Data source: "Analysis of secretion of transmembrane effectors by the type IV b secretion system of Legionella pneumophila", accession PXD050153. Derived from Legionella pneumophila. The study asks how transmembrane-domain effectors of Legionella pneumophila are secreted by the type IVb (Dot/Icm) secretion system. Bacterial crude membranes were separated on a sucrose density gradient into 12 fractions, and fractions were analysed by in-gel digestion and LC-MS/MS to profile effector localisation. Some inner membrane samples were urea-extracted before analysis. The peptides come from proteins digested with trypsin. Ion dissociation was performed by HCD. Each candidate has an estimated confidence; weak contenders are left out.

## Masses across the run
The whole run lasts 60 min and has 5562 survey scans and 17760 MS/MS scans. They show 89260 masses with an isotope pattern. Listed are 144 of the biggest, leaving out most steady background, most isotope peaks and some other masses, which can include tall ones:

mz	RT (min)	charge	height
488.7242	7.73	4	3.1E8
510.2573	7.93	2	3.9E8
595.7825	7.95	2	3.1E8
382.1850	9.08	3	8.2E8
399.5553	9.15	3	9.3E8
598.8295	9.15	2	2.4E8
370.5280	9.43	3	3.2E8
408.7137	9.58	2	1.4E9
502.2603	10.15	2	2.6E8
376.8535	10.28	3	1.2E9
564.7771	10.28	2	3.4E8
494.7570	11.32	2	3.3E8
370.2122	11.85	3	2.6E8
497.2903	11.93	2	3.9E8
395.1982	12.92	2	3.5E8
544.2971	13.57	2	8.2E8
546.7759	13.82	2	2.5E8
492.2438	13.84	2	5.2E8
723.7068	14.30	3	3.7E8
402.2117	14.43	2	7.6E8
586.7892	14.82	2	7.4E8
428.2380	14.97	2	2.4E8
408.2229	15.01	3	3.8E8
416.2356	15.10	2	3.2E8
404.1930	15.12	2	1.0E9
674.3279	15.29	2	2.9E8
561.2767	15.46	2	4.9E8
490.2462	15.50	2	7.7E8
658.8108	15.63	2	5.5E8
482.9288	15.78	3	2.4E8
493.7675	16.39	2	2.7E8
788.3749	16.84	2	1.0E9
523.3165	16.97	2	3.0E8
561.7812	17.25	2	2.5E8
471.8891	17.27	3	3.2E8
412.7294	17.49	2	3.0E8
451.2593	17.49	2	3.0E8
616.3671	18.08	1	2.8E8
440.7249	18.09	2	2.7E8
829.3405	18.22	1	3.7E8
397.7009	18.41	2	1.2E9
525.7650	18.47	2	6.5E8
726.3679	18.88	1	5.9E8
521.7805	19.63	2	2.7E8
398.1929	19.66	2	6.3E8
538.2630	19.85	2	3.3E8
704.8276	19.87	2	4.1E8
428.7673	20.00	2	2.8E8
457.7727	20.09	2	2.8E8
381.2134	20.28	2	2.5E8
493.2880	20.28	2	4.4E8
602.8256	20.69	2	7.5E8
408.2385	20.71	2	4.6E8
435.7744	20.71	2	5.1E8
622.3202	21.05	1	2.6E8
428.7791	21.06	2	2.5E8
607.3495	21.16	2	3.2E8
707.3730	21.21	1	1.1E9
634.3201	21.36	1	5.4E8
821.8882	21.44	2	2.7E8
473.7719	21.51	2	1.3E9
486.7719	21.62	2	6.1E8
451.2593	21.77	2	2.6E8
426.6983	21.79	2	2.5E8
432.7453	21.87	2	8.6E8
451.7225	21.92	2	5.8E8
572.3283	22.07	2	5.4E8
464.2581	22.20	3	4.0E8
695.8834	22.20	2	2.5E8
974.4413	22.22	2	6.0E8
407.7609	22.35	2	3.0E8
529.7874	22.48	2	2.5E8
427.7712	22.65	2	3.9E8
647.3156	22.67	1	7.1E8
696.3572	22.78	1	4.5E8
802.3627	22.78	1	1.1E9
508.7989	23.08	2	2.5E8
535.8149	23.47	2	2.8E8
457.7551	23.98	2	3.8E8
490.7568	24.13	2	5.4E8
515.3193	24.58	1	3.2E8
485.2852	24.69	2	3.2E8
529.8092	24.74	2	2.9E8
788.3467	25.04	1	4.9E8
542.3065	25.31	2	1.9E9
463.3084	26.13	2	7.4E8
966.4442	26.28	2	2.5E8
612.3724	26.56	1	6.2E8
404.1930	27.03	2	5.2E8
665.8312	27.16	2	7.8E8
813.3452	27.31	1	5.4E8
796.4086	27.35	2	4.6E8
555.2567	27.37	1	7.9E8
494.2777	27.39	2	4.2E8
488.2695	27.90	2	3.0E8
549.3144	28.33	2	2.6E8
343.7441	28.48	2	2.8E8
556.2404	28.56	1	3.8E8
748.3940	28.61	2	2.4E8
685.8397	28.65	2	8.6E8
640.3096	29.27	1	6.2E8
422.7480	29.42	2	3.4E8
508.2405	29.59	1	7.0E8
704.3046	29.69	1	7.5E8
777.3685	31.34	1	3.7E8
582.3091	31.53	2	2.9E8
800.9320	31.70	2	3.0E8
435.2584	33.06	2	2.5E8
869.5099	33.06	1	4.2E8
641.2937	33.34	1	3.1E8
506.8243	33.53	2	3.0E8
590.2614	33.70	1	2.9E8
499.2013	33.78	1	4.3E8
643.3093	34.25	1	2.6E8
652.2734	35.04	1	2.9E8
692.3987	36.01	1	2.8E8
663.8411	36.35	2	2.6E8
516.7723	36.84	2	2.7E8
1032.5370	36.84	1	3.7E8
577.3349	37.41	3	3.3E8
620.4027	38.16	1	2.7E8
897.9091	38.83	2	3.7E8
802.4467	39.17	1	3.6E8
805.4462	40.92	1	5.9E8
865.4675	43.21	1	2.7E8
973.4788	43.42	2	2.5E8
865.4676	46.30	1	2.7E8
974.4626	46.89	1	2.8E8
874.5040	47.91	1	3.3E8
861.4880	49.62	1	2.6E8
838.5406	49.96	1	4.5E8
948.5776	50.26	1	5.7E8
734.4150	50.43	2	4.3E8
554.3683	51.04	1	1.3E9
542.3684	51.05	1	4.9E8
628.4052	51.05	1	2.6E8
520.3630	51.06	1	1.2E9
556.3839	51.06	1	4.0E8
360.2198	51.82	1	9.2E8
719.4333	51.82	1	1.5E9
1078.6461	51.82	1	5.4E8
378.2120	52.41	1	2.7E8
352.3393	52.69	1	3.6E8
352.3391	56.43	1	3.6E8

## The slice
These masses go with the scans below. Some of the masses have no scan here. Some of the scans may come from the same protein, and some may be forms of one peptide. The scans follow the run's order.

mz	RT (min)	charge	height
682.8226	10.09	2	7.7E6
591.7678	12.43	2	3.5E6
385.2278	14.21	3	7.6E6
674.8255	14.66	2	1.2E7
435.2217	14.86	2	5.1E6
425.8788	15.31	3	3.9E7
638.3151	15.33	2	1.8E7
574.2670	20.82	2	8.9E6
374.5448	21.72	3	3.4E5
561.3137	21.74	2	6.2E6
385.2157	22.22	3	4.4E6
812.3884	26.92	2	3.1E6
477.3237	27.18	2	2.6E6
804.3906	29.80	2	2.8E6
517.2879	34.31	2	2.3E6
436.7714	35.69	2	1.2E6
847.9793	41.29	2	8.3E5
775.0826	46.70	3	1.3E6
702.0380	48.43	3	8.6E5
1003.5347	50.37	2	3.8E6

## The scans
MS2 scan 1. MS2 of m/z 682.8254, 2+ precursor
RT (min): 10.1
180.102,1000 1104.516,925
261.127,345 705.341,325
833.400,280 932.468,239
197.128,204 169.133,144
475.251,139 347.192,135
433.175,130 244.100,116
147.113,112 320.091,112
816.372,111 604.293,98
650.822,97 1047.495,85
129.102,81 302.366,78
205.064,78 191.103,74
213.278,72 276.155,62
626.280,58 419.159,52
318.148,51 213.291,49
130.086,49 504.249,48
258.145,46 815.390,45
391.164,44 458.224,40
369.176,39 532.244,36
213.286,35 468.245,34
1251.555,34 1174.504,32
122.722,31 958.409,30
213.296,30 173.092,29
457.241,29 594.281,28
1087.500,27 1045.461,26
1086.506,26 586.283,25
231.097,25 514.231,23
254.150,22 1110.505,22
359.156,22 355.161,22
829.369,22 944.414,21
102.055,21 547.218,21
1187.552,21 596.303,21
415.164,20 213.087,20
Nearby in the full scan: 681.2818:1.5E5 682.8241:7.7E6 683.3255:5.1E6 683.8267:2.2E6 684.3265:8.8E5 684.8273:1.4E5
Suggested sequence: LM(ox)GDVQTEQAEK
Confidence in the match: 99%
Protein: BON domain-containing protein (O6C86_11115, A0AAQ2I4W9)
Fragment ions:
| m/z | ion |
|---|---|
| 147.11 | y1 |
| 276.16 | y2 |
| 347.19 | y3 |
| 475.25 | y4 |
| 604.29 | y5 |
| 705.34 | y6 |
| 833.40 | y7 |
| 932.47 | y8 |
| 1047.50 | y9 |
| 1104.52 | y10 |
| 1251.56 | y11 |
| 626.28 | y11^2 |
| 261.13 | b2 |
| 318.15 | b3 |
| 433.18 | b4 |
| 532.24 | b5 |
| 129.10 | y1-H2O |
| 130.09 | y1-NH3 |
| 258.15 | y2-H2O |
| 457.24 | y4-H2O |
| 458.22 | y4-NH3 |
| 586.28 | y5-H2O |
| 815.39 | y7-H2O |
| 816.37 | y7-NH3 |
| 1086.51 | y10-H2O |
| 1087.50 | y10-NH3 |
| 1187.55 | y11-CH4SO |
| 594.28 | y11-CH4SO^2 |
| 197.13 | b2-CH4SO |
| 254.15 | b3-CH4SO |
| 369.18 | b4-CH4SO |
| 415.16 | b4-H2O |
| 468.25 | b5-CH4SO |
| 514.23 | b5-H2O |
| 596.30 | b6-CH4SO |
| 504.25 | a5 |
| 650.82 | prec-CH4SO^2 |
| 205.06 | internal M(ox)G |
| 213.09 | internal TE-H2O |
| 231.10 | internal TE |
| 320.09 | internal M(ox)GD |
| 359.16 | internal QTE |
| 419.16 | internal M(ox)GDV |
| 102.06 | imm(E) |

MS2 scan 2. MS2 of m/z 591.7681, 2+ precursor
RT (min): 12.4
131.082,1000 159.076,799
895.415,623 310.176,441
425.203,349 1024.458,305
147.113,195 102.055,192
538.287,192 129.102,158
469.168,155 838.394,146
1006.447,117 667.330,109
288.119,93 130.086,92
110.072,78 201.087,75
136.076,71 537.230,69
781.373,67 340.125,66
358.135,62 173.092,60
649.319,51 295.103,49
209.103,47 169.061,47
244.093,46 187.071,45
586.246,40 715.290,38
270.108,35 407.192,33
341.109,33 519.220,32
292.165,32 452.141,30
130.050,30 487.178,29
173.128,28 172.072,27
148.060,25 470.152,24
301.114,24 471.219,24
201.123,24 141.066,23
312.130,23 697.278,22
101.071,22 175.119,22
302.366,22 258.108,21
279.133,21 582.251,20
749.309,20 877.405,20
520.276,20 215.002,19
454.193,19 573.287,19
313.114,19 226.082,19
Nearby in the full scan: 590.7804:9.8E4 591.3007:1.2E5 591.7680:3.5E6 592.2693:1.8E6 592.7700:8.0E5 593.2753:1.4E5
Suggested sequence: SAEGGNEIDYK
Confidence in the match: 99%
Protein: Small ribosomal subunit protein bS18 (rpsR, Q5ZV49)
Fragment ions:
| m/z | ion |
|---|---|
| 147.11 | y1 |
| 310.18 | y2 |
| 425.20 | y3 |
| 538.29 | y4 |
| 667.33 | y5 |
| 781.37 | y6 |
| 838.39 | y7 |
| 895.42 | y8 |
| 1024.46 | y9 |
| 159.08 | b2 |
| 288.12 | b3 |
| 129.10 | y1-H2O |
| 130.09 | y1-NH3 |
| 292.17 | y2-H2O |
| 407.19 | y3-H2O |
| 520.28 | y4-H2O |
| 649.32 | y5-H2O |
| 877.41 | y8-H2O |
| 1006.45 | y9-H2O |
| 141.07 | b2-H2O |
| 270.11 | b3-H2O |
| 131.08 | a2 |
| 169.06 | internal EG-H2O |
| 172.07 | internal GN |
| 173.09 | internal AE-CO |
| 187.07 | internal EG |
| 201.09 | internal AE |
| 226.08 | internal NE-H2O |
| 244.09 | internal NE |
| 258.11 | internal AEG |
| 301.11 | internal GNE |
| 358.14 | internal EGGN |
| 102.06 | imm(E) |
| 136.08 | imm(Y) |

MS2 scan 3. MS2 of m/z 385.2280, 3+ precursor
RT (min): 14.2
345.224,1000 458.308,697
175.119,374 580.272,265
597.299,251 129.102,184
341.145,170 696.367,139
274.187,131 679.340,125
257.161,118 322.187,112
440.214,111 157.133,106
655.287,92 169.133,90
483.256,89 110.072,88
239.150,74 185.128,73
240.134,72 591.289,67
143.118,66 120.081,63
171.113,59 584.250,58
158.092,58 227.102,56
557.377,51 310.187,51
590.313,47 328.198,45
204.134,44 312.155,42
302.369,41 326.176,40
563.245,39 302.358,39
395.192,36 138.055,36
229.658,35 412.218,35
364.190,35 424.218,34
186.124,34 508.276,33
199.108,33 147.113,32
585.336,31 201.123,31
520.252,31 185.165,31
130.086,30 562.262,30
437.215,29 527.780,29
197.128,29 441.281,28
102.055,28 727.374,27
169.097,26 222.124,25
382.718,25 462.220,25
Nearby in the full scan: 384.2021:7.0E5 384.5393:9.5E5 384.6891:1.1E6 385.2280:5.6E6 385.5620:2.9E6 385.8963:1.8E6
Suggested sequence: no confident match

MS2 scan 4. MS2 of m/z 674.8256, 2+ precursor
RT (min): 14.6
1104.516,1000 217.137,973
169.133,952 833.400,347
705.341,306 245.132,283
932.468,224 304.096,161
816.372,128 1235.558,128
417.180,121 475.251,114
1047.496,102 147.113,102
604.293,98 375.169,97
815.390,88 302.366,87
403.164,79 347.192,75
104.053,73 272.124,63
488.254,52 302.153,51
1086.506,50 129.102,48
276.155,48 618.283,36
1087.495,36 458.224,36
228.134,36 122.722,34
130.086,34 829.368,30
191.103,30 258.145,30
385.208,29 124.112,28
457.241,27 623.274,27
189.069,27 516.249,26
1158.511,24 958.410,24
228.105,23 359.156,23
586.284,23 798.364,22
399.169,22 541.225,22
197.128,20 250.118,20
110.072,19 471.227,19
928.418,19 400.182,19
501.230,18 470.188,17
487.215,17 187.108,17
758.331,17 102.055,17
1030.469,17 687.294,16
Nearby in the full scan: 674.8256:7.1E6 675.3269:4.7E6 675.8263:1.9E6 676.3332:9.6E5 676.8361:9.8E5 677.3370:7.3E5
Relative to scan 1, this peptide measures about 16.00 Da lighter. Recurring here: that scan's y3, y4, y5, y6, y7, y8, y9 and y10. Shifted by that mass: that scan's b2 to 245.13, b3 to 302.15, b4 to 417.18, b5 to 516.25, y11 to 1235.56.
Suggested sequence: LMGDVQTEQAEK
Confidence in the match: 99%
Protein: BON domain-containing protein (O6C86_11115, A0AAQ2I4W9)
Fragment ions:
| m/z | ion |
|---|---|
| 147.11 | y1 |
| 276.16 | y2 |
| 347.19 | y3 |
| 475.25 | y4 |
| 604.29 | y5 |
| 705.34 | y6 |
| 833.40 | y7 |
| 932.47 | y8 |
| 1047.50 | y9 |
| 1104.52 | y10 |
| 1235.56 | y11 |
| 618.28 | y11^2 |
| 245.13 | b2 |
| 302.15 | b3 |
| 417.18 | b4 |
| 516.25 | b5 |
| 129.10 | y1-H2O |
| 130.09 | y1-NH3 |
| 258.15 | y2-H2O |
| 457.24 | y4-H2O |
| 458.22 | y4-NH3 |
| 586.28 | y5-H2O |
| 815.39 | y7-H2O |
| 816.37 | y7-NH3 |
| 1030.47 | y9-NH3 |
| 1086.51 | y10-H2O |
| 1087.50 | y10-NH3 |
| 399.17 | b4-H2O |
| 217.14 | a2 |
| 488.25 | a5 |
| 189.07 | internal MG |
| 228.13 | internal VQ |
| 272.12 | internal GDV |
| 304.10 | internal MGD |
| 359.16 | internal QTE |
| 400.18 | internal GDVQ |
| 403.16 | internal MGDV |
| 487.22 | internal QTEQ |
| 102.06 | imm(E) |
| 104.05 | imm(M) |

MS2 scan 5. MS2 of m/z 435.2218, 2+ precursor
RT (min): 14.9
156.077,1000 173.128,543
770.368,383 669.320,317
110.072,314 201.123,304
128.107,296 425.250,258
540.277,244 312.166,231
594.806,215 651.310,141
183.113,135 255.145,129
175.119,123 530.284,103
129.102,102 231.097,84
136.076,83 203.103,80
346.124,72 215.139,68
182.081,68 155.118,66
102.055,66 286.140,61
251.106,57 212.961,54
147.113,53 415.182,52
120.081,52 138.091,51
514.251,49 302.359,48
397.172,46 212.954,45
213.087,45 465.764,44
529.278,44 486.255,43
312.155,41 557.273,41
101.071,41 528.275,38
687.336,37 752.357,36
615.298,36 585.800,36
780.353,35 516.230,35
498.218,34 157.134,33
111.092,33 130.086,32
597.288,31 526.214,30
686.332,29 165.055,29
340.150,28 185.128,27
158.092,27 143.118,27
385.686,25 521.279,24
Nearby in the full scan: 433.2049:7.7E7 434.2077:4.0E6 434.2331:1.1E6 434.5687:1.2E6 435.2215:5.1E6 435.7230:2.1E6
Suggested sequence: VTEDLGVH
Confidence in the match: 99%
Protein: Phosphatidylglycerophosphatase A (pgpA, A0A378K259)
Fragment ions:
| m/z | ion |
|---|---|
| 156.08 | y1 |
| 255.15 | y2 |
| 312.17 | y3 |
| 425.25 | y4 |
| 540.28 | y5 |
| 669.32 | y6 |
| 770.37 | y7 |
| 385.69 | y7^2 |
| 201.12 | b2 |
| 615.30 | b6 |
| 651.31 | y6-H2O |
| 752.36 | y7-H2O |
| 183.11 | b2-H2O |
| 312.16 | b3-H2O |
| 597.29 | b6-H2O |
| 173.13 | a2 |
| 203.10 | internal TE-CO |
| 213.09 | internal TE-H2O |
| 231.10 | internal TE |
| 286.14 | internal DLG |
| 346.12 | internal TED |
| 415.18 | internal EDLG |
| 102.06 | imm(E) |
| 110.07 | imm(H) |

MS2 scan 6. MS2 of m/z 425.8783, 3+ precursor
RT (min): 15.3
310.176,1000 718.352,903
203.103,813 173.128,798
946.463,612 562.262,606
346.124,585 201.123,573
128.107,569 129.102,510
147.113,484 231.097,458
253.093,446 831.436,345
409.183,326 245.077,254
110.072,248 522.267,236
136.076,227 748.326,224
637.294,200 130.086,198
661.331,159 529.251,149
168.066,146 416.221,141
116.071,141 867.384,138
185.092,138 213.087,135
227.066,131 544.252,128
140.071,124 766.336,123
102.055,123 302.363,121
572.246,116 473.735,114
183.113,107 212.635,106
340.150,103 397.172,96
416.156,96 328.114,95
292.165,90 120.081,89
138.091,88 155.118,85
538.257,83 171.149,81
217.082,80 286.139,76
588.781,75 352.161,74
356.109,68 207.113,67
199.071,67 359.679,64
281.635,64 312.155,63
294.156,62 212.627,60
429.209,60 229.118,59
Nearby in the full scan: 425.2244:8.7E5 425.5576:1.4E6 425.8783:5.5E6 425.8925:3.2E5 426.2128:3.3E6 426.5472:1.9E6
Compared with scan 5, the neutral mass is about 406.18 Da heavier. Shared peaks include that scan's b2. Shifted by that mass: scan 5's y1 to 562.26 (y4 here), y2 to 661.33 (y5 here), y3 to 718.35 (y6 here), y4 to 831.44 (y7 here), y5 to 946.46 (y8 here).
Suggested sequence: VTEDLGVHDYK
Confidence in the match: 99%
Protein: Phosphatidylglycerophosphatase A (pgpA, A0A378K259)
Fragment ions:
| m/z | ion |
|---|---|
| 147.11 | y1 |
| 310.18 | y2 |
| 562.26 | y4 |
| 281.64 | y4^2 |
| 661.33 | y5 |
| 718.35 | y6 |
| 359.68 | y6^2 |
| 831.44 | y7 |
| 416.22 | y7^2 |
| 946.46 | y8 |
| 473.74 | y8^2 |
| 538.26 | y9^2 |
| 588.78 | y10^2 |
| 201.12 | b2 |
| 129.10 | y1-H2O |
| 130.09 | y1-NH3 |
| 292.17 | y2-H2O |
| 544.25 | y4-H2O |
| 529.25 | y9-H2O^2 |
| 183.11 | b2-H2O |
| 312.16 | b3-H2O |
| 173.13 | a2 |
| 203.10 | internal TE-CO |
| 213.09 | internal TE-H2O |
| 217.08 | internal ED-CO |
| 227.07 | internal ED-H2O |
| 229.12 | internal DL |
| 231.10 | internal TE |
| 245.08 | internal ED |
| 253.09 | internal HD |
| 286.14 | internal DLG |
| 294.16 | internal GVH |
| 328.11 | internal TED-H2O |
| 346.12 | internal TED |
| 352.16 | internal VHD |
| 409.18 | internal GVHD |
| 416.16 | internal HDY |
| 102.06 | imm(E) |
| 110.07 | imm(H) |
| 136.08 | imm(Y) |

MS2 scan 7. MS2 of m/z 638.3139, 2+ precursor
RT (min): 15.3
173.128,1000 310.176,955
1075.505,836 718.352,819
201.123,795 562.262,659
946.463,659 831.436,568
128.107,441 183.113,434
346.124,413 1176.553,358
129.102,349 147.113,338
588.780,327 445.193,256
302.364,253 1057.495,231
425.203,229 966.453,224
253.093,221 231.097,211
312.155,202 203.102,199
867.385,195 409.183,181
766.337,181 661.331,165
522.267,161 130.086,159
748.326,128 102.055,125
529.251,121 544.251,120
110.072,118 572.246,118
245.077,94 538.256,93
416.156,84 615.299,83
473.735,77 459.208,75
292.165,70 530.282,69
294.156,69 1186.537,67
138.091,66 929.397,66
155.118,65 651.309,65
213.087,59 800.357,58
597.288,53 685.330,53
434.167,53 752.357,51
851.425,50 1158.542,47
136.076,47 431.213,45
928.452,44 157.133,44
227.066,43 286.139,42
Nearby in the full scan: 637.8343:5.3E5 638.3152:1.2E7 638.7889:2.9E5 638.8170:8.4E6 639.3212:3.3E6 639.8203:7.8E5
The same neutral mass as scan 6, in a different charge state and at about the same time. Recurring here: scan 6's y4, y5, y6, y7, y8, y8^2, y9^2 and y10^2.
Suggested sequence: VTEDLGVHDYK
Confidence in the match: 99%
Protein: Phosphatidylglycerophosphatase A (pgpA, A0A378K259)
Fragment ions:
| m/z | ion |
|---|---|
| 147.11 | y1 |
| 310.18 | y2 |
| 425.20 | y3 |
| 562.26 | y4 |
| 661.33 | y5 |
| 718.35 | y6 |
| 831.44 | y7 |
| 946.46 | y8 |
| 473.74 | y8^2 |
| 1075.51 | y9 |
| 538.26 | y9^2 |
| 1176.55 | y10 |
| 588.78 | y10^2 |
| 201.12 | b2 |
| 445.19 | b4 |
| 615.30 | b6 |
| 851.43 | b8 |
| 966.45 | b9 |
| 129.10 | y1-H2O |
| 130.09 | y1-NH3 |
| 292.17 | y2-H2O |
| 544.25 | y4-H2O |
| 928.45 | y8-H2O |
| 1057.50 | y9-H2O |
| 529.25 | y9-H2O^2 |
| 1158.54 | y10-H2O |
| 183.11 | b2-H2O |
| 312.16 | b3-H2O |
| 597.29 | b6-H2O |
| 173.13 | a2 |
| 203.10 | internal TE-CO |
| 213.09 | internal TE-H2O |
| 227.07 | internal ED-H2O |
| 231.10 | internal TE |
| 245.08 | internal ED |
| 253.09 | internal HD |
| 286.14 | internal DLG |
| 294.16 | internal GVH |
| 346.12 | internal TED |
| 409.18 | internal GVHD |
| 416.16 | internal HDY |
| 459.21 | internal TEDL |
| 102.06 | imm(E) |
| 110.07 | imm(H) |
| 136.08 | imm(Y) |

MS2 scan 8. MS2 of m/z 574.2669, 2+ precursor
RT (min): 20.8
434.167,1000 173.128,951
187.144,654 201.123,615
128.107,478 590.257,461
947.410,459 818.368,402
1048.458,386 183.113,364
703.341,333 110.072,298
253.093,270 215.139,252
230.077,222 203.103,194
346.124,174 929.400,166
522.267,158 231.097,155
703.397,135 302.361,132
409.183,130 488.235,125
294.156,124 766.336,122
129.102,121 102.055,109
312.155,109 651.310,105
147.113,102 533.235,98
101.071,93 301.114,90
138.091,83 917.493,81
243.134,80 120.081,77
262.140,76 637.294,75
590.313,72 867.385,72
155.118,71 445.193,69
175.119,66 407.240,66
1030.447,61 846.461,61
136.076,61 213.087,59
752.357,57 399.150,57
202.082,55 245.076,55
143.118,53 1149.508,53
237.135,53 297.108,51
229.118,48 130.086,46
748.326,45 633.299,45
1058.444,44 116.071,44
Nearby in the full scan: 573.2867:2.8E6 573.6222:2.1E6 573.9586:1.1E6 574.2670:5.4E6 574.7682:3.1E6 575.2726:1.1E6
Against scan 6, the neutral mass is about 128.09 Da lighter. The peaks in common include that scan's b2. Shifted by that mass: scan 6's y4 to 434.17 (y3 here), y5 to 533.24 (y4 here), y6 to 590.26 (y5 here), y7 to 703.34 (y6 here), y8 to 818.37 (y7 here).
Suggested sequence: VTEDLGVHDY
Confidence in the match: 99%
Protein: Phosphatidylglycerophosphatase A (pgpA, A0A378K259)
Fragment ions:
| m/z | ion |
|---|---|
| 297.11 | y2 |
| 434.17 | y3 |
| 533.24 | y4 |
| 590.26 | y5 |
| 703.34 | y6 |
| 818.37 | y7 |
| 947.41 | y8 |
| 1048.46 | y9 |
| 201.12 | b2 |
| 445.19 | b4 |
| 929.40 | y8-H2O |
| 1030.45 | y9-H2O |
| 183.11 | b2-H2O |
| 312.16 | b3-H2O |
| 173.13 | a2 |
| 203.10 | internal TE-CO |
| 213.09 | internal TE-H2O |
| 229.12 | internal DL |
| 231.10 | internal TE |
| 237.14 | internal VH |
| 245.08 | internal ED |
| 253.09 | internal HD |
| 294.16 | internal GVH |
| 346.12 | internal TED |
| 407.24 | internal LGVH |
| 409.18 | internal GVHD |
| 102.06 | imm(E) |
| 110.07 | imm(H) |
| 136.08 | imm(Y) |

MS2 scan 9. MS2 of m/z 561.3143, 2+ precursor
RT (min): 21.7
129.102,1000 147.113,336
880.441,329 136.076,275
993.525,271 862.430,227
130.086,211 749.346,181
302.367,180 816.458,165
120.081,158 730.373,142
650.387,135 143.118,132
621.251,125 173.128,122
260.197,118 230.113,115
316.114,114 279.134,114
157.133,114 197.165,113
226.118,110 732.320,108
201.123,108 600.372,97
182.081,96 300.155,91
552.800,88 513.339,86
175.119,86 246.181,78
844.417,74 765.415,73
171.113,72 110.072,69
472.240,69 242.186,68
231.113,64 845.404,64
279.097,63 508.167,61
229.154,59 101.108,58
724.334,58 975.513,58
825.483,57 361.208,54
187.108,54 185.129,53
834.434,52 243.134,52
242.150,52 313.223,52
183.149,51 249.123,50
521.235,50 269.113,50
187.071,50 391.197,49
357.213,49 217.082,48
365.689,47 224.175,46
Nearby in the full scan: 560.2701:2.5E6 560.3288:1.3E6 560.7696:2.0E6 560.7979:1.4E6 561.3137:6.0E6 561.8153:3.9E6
Suggested sequence: KLDDYNLIK
Confidence in the match: 99%
Protein: BON domain-containing protein (O6C86_11115, A0AAQ2I4W9)
Fragment ions:
| m/z | ion |
|---|---|
| 147.11 | y1 |
| 260.20 | y2 |
| 650.39 | y5 |
| 765.42 | y6 |
| 880.44 | y7 |
| 993.53 | y8 |
| 242.19 | b2 |
| 357.21 | b3 |
| 472.24 | b4 |
| 749.35 | b6 |
| 862.43 | b7 |
| 975.51 | b8 |
| 129.10 | y1-H2O |
| 130.09 | y1-NH3 |
| 224.18 | b2-H2O |
| 732.32 | b6-NH3 |
| 844.42 | b7-H2O |
| 845.40 | b7-NH3 |
| 101.11 | a1 |
| 834.43 | a7 |
| 552.80 | prec-NH3^2 |
| 391.20 | internal YNL |
| 508.17 | internal DDYN |
| 136.08 | imm(Y) |

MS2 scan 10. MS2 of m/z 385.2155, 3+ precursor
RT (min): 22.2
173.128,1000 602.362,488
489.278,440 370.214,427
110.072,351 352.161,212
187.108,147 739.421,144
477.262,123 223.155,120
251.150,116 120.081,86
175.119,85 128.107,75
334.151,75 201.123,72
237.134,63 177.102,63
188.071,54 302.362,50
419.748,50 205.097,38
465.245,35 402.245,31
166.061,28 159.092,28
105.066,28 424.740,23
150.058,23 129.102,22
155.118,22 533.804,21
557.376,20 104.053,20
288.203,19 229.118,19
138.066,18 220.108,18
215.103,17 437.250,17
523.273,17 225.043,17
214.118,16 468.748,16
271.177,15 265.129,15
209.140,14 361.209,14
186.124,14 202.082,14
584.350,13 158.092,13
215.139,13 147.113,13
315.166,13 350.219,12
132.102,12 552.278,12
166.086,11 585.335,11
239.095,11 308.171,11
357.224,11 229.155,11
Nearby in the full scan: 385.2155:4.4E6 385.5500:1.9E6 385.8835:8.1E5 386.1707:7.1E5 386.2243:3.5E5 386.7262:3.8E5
Suggested sequence: SIDVHISNLR
Confidence in the match: 99%
Protein: CpxR (cpxR, Q7WTV5)
Fragment ions:
| m/z | ion |
|---|---|
| 175.12 | y1 |
| 288.20 | y2 |
| 402.25 | y3 |
| 489.28 | y4 |
| 602.36 | y5 |
| 739.42 | y6 |
| 370.21 | y6^2 |
| 419.75 | y7^2 |
| 477.26 | y8^2 |
| 533.80 | y9^2 |
| 201.12 | b2 |
| 552.28 | b5 |
| 158.09 | y1-NH3 |
| 271.18 | y2-NH3 |
| 584.35 | y5-H2O |
| 585.34 | y5-NH3 |
| 361.21 | y6-H2O^2 |
| 468.75 | y8-NH3^2 |
| 173.13 | a2 |
| 187.11 | internal DV-CO |
| 202.08 | internal SN |
| 209.14 | internal VH-CO |
| 215.10 | internal DV |
| 223.16 | internal HI-CO |
| 229.12 | internal ID |
| 237.13 | internal VH |
| 251.15 | internal HI |
| 315.17 | internal ISN |
| 350.22 | internal VHI |
| 352.16 | internal DVH |
| 437.25 | internal VHIS |
| 465.25 | internal IDVH |
| 110.07 | imm(H) |

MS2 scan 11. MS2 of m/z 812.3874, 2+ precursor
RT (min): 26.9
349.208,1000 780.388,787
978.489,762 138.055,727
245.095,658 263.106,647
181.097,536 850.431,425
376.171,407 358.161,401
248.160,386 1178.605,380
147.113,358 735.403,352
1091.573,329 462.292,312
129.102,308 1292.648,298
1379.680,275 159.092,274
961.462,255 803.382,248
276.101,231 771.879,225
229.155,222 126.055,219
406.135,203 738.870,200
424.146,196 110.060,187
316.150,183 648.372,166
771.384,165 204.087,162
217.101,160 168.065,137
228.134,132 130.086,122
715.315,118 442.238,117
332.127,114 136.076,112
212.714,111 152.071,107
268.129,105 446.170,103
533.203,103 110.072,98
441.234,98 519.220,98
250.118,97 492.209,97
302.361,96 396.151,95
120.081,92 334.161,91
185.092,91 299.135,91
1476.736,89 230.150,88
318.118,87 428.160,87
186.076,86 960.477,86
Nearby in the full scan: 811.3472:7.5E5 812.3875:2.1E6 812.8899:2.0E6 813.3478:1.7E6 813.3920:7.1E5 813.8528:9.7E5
Suggested sequence: M(ox)PSNSIQDSWITTK
Confidence in the match: 99%
Protein: BON domain-containing protein (O6C86_11115, A0AAQ2I4W9)
Fragment ions:
| m/z | ion |
|---|---|
| 147.11 | y1 |
| 248.16 | y2 |
| 349.21 | y3 |
| 462.29 | y4 |
| 648.37 | y5 |
| 735.40 | y6 |
| 850.43 | y7 |
| 978.49 | y8 |
| 1091.57 | y9 |
| 1178.61 | y10 |
| 1292.65 | y11 |
| 1379.68 | y12 |
| 1476.74 | y13 |
| 738.87 | y13^2 |
| 245.10 | b2 |
| 332.13 | b3 |
| 446.17 | b4 |
| 533.20 | b5 |
| 129.10 | y1-H2O |
| 130.09 | y1-NH3 |
| 230.15 | y2-H2O |
| 960.48 | y8-H2O |
| 961.46 | y8-NH3 |
| 181.10 | b2-CH4SO |
| 268.13 | b3-CH4SO |
| 428.16 | b4-H2O |
| 217.10 | a2 |
| 780.39 | prec-CH4SO^2 |
| 803.38 | prec-H2O^2 |
| 185.09 | internal PS |
| 299.14 | internal PSN |
| 159.09 | imm(W) |

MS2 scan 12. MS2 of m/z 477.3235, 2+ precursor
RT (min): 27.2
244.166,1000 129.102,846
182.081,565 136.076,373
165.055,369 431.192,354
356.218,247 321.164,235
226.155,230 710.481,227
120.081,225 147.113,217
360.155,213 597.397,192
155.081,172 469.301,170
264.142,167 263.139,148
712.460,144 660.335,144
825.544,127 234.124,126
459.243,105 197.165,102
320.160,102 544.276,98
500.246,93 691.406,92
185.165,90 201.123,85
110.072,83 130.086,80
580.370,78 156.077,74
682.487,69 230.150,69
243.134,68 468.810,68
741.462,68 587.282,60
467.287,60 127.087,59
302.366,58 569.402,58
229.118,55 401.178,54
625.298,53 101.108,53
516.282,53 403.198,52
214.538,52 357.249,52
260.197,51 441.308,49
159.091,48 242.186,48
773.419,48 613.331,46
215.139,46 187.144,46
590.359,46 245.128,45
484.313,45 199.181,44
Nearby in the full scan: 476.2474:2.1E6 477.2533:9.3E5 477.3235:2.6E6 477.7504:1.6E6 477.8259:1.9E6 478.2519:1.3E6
Suggested sequence: KLELLIPK
Confidence in the match: 99%
Protein: NAD-glutamate dehydrogenase (JBJ86_06745, A0AAN5PHG6)
Fragment ions:
| m/z | ion |
|---|---|
| 147.11 | y1 |
| 244.17 | y2 |
| 357.25 | y3 |
| 712.46 | y6 |
| 825.54 | y7 |
| 242.19 | b2 |
| 484.31 | b4 |
| 597.40 | b5 |
| 710.48 | b6 |
| 129.10 | y1-H2O |
| 130.09 | y1-NH3 |
| 226.16 | y2-H2O |
| 467.29 | b4-NH3 |
| 580.37 | b5-NH3 |
| 101.11 | a1 |
| 569.40 | a5 |
| 682.49 | a6 |
| 468.81 | prec-NH3^2 |
| 356.22 | internal LEL |
| 469.30 | internal LELL |

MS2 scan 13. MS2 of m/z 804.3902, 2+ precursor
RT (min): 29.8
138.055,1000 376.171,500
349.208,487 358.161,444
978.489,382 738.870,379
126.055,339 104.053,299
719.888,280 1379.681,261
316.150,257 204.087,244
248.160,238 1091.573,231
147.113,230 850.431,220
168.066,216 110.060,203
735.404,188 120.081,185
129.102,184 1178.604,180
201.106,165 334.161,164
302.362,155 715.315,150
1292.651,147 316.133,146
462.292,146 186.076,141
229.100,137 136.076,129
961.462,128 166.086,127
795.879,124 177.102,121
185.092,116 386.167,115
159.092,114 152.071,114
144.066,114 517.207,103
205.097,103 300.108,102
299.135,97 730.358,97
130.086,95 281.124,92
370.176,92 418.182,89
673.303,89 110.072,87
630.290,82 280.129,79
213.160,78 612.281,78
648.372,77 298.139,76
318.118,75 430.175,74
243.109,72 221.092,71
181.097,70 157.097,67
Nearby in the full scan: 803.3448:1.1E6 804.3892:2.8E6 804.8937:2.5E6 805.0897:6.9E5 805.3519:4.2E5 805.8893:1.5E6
Relative to scan 11, this peptide measures about 15.99 Da lighter. Shared peaks include scan 11's y6, y7, y8, y9, y10, y11, y12 and y13^2. Moved by the same mass: scan 11's b2 to 229.10, b3 to 316.13, b4 to 430.18, b5 to 517.21.
Suggested sequence: MPSNSIQDSWITTK
Confidence in the match: 99%
Protein: BON domain-containing protein (O6C86_11115, A0AAQ2I4W9)
Fragment ions:
| m/z | ion |
|---|---|
| 147.11 | y1 |
| 248.16 | y2 |
| 349.21 | y3 |
| 462.29 | y4 |
| 648.37 | y5 |
| 735.40 | y6 |
| 850.43 | y7 |
| 978.49 | y8 |
| 1091.57 | y9 |
| 1178.60 | y10 |
| 1292.65 | y11 |
| 1379.68 | y12 |
| 738.87 | y13^2 |
| 229.10 | b2 |
| 316.13 | b3 |
| 430.18 | b4 |
| 517.21 | b5 |
| 630.29 | b6 |
| 129.10 | y1-H2O |
| 130.09 | y1-NH3 |
| 961.46 | y8-NH3 |
| 730.36 | y13-NH3^2 |
| 612.28 | b6-H2O |
| 201.11 | a2 |
| 795.88 | prec-NH3^2 |
| 157.10 | internal PS-CO |
| 185.09 | internal PS |
| 281.12 | internal PSN-H2O |
| 299.14 | internal PSN |
| 386.17 | internal PSNS |
| 104.05 | imm(M) |
| 159.09 | imm(W) |

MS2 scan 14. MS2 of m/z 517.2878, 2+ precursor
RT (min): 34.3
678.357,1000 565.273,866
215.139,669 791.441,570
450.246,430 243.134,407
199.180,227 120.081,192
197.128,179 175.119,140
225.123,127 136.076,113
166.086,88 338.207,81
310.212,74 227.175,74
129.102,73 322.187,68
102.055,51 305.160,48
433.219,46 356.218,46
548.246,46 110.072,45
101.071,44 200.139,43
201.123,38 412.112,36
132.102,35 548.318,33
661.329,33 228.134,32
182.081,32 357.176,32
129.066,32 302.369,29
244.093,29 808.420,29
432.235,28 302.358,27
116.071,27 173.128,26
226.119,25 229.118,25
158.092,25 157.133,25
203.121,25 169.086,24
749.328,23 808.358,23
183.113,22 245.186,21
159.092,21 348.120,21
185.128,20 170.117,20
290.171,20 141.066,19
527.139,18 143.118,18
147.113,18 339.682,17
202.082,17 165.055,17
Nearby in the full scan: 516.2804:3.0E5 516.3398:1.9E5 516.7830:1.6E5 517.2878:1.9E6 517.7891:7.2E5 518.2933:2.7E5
Suggested sequence: ELIIDQFR
Confidence in the match: 99%
Protein: Transcription termination/antitermination protein NusA (nusA, A0A2S6EU60)
Fragment ions:
| m/z | ion |
|---|---|
| 175.12 | y1 |
| 322.19 | y2 |
| 450.25 | y3 |
| 565.27 | y4 |
| 678.36 | y5 |
| 339.68 | y5^2 |
| 791.44 | y6 |
| 243.13 | b2 |
| 356.22 | b3 |
| 158.09 | y1-NH3 |
| 305.16 | y2-NH3 |
| 432.24 | y3-H2O |
| 433.22 | y3-NH3 |
| 548.25 | y4-NH3 |
| 661.33 | y5-NH3 |
| 225.12 | b2-H2O |
| 338.21 | b3-H2O |
| 102.06 | a1 |
| 215.14 | a2 |
| 199.18 | internal LI-CO |
| 201.12 | internal ID-CO |
| 227.18 | internal LI |
| 229.12 | internal ID |
| 244.09 | internal DQ |
| 357.18 | internal IDQ |
| 101.07 | imm(Q) |
| 120.08 | imm(F) |

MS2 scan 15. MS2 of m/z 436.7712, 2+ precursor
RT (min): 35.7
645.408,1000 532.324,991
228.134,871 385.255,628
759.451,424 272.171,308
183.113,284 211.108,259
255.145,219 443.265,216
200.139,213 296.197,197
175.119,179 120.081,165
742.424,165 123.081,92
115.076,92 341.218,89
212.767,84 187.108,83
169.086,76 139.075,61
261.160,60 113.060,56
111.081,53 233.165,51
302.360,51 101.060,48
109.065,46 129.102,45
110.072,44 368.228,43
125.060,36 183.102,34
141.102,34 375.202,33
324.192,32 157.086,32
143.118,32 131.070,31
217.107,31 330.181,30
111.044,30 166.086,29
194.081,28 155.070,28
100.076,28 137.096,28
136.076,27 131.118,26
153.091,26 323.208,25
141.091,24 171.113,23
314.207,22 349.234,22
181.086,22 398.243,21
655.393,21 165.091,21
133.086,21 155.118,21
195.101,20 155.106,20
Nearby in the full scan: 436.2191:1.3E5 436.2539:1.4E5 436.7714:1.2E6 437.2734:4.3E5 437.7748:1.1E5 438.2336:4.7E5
Suggested sequence: LNLFLPR
Confidence in the match: 99%
Protein: Prepilin leader peptidase/N-methyltransferase (pilD, O68433)
Fragment ions:
| m/z | ion |
|---|---|
| 175.12 | y1 |
| 272.17 | y2 |
| 385.26 | y3 |
| 532.32 | y4 |
| 645.41 | y5 |
| 323.21 | y5^2 |
| 759.45 | y6 |
| 228.13 | b2 |
| 341.22 | b3 |
| 255.15 | y2-NH3 |
| 368.23 | y3-NH3 |
| 742.42 | y6-NH3 |
| 211.11 | b2-NH3 |
| 324.19 | b3-NH3 |
| 200.14 | a2 |
| 233.17 | internal LF-CO |
| 261.16 | internal LF |
| 375.20 | internal NLF |
| 120.08 | imm(F) |

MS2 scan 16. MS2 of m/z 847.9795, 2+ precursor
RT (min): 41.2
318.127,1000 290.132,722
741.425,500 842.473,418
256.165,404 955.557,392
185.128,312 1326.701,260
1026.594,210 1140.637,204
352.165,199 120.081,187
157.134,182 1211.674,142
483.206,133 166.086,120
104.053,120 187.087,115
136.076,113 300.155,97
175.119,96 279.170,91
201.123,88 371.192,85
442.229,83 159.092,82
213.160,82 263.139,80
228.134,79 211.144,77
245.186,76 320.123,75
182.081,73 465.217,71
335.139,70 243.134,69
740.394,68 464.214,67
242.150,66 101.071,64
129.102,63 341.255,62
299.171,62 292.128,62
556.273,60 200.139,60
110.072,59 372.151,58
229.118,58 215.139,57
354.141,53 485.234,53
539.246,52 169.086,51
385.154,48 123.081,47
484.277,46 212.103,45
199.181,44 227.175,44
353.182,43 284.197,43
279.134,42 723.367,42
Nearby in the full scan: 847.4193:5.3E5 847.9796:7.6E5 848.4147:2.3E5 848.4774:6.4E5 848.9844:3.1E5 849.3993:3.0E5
Suggested sequence: ALAIDANALTPNELIR
Confidence in the match: 99%
Protein: NAD-glutamate dehydrogenase (JBJ86_06745, A0AAN5PHG6)
Fragment ions:
| m/z | ion |
|---|---|
| 175.12 | y1 |
| 741.43 | y6 |
| 842.47 | y7 |
| 955.56 | y8 |
| 1026.59 | y9 |
| 1140.64 | y10 |
| 1211.67 | y11 |
| 1326.70 | y12 |
| 185.13 | b2 |
| 256.17 | b3 |
| 484.28 | b5 |
| 740.39 | b8 |
| 723.37 | b8-NH3 |
| 157.13 | a2 |
| 299.17 | internal NAL |
| 300.16 | internal AID |
| 371.19 | internal AIDA |
| 372.15 | internal DANA |

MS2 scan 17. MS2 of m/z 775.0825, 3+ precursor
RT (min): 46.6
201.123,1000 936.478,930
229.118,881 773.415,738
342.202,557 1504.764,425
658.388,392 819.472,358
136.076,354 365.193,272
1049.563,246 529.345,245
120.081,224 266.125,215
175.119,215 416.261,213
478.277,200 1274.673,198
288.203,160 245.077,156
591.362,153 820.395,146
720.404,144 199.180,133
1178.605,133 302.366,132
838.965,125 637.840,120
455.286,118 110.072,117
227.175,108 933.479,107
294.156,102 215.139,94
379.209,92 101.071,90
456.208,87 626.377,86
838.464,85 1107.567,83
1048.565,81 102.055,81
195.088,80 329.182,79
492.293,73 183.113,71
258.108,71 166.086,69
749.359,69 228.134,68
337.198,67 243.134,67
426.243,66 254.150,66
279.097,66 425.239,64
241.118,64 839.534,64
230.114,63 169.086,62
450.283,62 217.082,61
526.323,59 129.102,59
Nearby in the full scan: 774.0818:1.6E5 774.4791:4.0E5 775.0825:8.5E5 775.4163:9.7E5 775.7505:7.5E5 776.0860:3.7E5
Suggested sequence: DILIAGHVPTQELYDELQLR
Confidence in the match: 99%
Protein: BON domain-containing protein (O6C86_11115, A0AAQ2I4W9)
Fragment ions:
| m/z | ion |
|---|---|
| 175.12 | y1 |
| 288.20 | y2 |
| 416.26 | y3 |
| 529.35 | y4 |
| 658.39 | y5 |
| 773.42 | y6 |
| 936.48 | y7 |
| 1049.56 | y8 |
| 1178.61 | y9 |
| 1504.76 | y12 |
| 229.12 | b2 |
| 342.20 | b3 |
| 455.29 | b4 |
| 526.32 | b5 |
| 720.40 | b7 |
| 819.47 | b8 |
| 1274.67 | b12 |
| 637.84 | b12^2 |
| 201.12 | a2 |
| 195.09 | internal GH |
| 199.18 | internal IL-CO |
| 215.14 | internal EL-CO |
| 217.08 | internal DE-CO |
| 227.18 | internal IL |
| 230.11 | internal TQ |
| 243.13 | internal EL |
| 245.08 | internal DE |
| 258.11 | internal QE |
| 266.13 | internal AGH |
| 279.10 | internal YD |
| 294.16 | internal GHV |
| 365.19 | internal AGHV |
| 379.21 | internal IAGH |
| 456.21 | internal PTQE |
| 101.07 | imm(Q) |
| 102.06 | imm(E) |
| 110.07 | imm(H) |
| 136.08 | imm(Y) |

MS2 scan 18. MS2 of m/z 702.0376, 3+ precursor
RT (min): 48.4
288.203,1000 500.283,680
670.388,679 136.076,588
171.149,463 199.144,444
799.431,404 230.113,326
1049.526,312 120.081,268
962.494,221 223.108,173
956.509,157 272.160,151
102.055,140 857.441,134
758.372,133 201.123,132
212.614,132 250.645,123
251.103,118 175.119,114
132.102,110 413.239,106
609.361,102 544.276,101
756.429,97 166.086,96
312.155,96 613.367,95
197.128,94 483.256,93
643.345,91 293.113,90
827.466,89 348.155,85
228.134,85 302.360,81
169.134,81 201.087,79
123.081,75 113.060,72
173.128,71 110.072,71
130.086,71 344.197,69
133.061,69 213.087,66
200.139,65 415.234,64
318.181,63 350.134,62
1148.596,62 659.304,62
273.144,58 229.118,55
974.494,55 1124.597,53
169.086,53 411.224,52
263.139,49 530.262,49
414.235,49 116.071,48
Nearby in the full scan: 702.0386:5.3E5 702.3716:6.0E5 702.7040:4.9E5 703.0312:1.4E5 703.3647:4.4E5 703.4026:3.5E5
Suggested sequence: VVVDPVFAEVSYEGIPDIR
Confidence in the match: 99%
Protein: Alpha-L-glutamate ligase-like protein (I8Y58_001142, A0AAN5KQ96)
Fragment ions:
| m/z | ion |
|---|---|
| 175.12 | y1 |
| 288.20 | y2 |
| 500.28 | y4 |
| 250.65 | y4^2 |
| 613.37 | y5 |
| 670.39 | y6 |
| 799.43 | y7 |
| 962.49 | y8 |
| 1049.53 | y9 |
| 1148.60 | y10 |
| 199.14 | b2 |
| 413.24 | b4 |
| 609.36 | b6 |
| 756.43 | b7 |
| 827.47 | b8 |
| 956.51 | b9 |
| 483.26 | y4-NH3 |
| 1124.60 | b11-H2O |
| 171.15 | a2 |
| 169.13 | internal PV-CO |
| 197.13 | internal PV |
| 201.09 | internal AE |
| 201.12 | internal EV-CO |
| 213.09 | internal DP |
| 223.11 | internal SY-CO |
| 229.12 | internal EV |
| 251.10 | internal SY |
| 293.11 | internal YE |
| 312.16 | internal VDP |
| 318.18 | internal VFA |
| 344.20 | internal PVF |
| 348.16 | internal FAE |
| 350.13 | internal YEG |
| 411.22 | internal VVDP |
| 415.23 | internal PVFA |
| 544.28 | internal PVFAE |
| 643.35 | internal PVFAEV |
| 102.06 | imm(E) |
| 120.08 | imm(F) |
| 136.08 | imm(Y) |

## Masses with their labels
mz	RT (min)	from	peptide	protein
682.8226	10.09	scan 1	LM(ox)GDVQTEQAEK	BON domain-containing protein (A0AAQ2I4W9)
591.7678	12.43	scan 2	SAEGGNEIDYK	rpsR
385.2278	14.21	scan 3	unassigned	-
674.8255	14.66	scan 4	LMGDVQTEQAEK	BON domain-containing protein (A0AAQ2I4W9)
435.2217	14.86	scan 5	VTEDLGVH	pgpA
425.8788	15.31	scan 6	VTEDLGVHDYK	pgpA
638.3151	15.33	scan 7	VTEDLGVHDYK	pgpA
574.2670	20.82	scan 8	VTEDLGVHDY	pgpA
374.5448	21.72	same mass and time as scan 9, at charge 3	KLDDYNLIK	BON domain-containing protein (A0AAQ2I4W9)
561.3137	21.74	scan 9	KLDDYNLIK	BON domain-containing protein (A0AAQ2I4W9)
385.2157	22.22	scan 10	SIDVHISNLR	cpxR
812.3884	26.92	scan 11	M(ox)PSNSIQDSWITTK	BON domain-containing protein (A0AAQ2I4W9)
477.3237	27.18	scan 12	KLELLIPK	NAD-glutamate dehydrogenase (A0AAN5PHG6)
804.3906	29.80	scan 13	MPSNSIQDSWITTK	BON domain-containing protein (A0AAQ2I4W9)
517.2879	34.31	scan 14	ELIIDQFR	nusA
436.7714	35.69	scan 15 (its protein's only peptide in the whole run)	LNLFLPR	pilD (rests on one peptide)
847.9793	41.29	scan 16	ALAIDANALTPNELIR	NAD-glutamate dehydrogenase (A0AAN5PHG6)
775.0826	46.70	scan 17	DILIAGHVPTQELYDELQLR	BON domain-containing protein (A0AAQ2I4W9)
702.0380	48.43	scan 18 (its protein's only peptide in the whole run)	VVVDPVFAEVSYEGIPDIR	Alpha-L-glutamate ligase-like protein (A0AAN5KQ96) (rests on one peptide)
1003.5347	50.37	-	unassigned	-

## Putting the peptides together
- Scans 1, 4, 9, 11, 13 and 17: 4 peptides of BON domain-containing protein (O6C86_11115, A0AAQ2I4W9). These scans cover residues 41-49, 76-95, 114-127 and 154-165 of its 195 residues.
- Scans 5, 6, 7 and 8: 3 peptides of Phosphatidylglycerophosphatase A (pgpA, A0A378K259). These scans cover residues 72-82 of its 160 residues.
- Scans 12 and 16: 2 peptides of NAD-glutamate dehydrogenase (JBJ86_06745, A0AAN5PHG6). These scans cover residues 585-600 and 951-958 of its 1126 residues.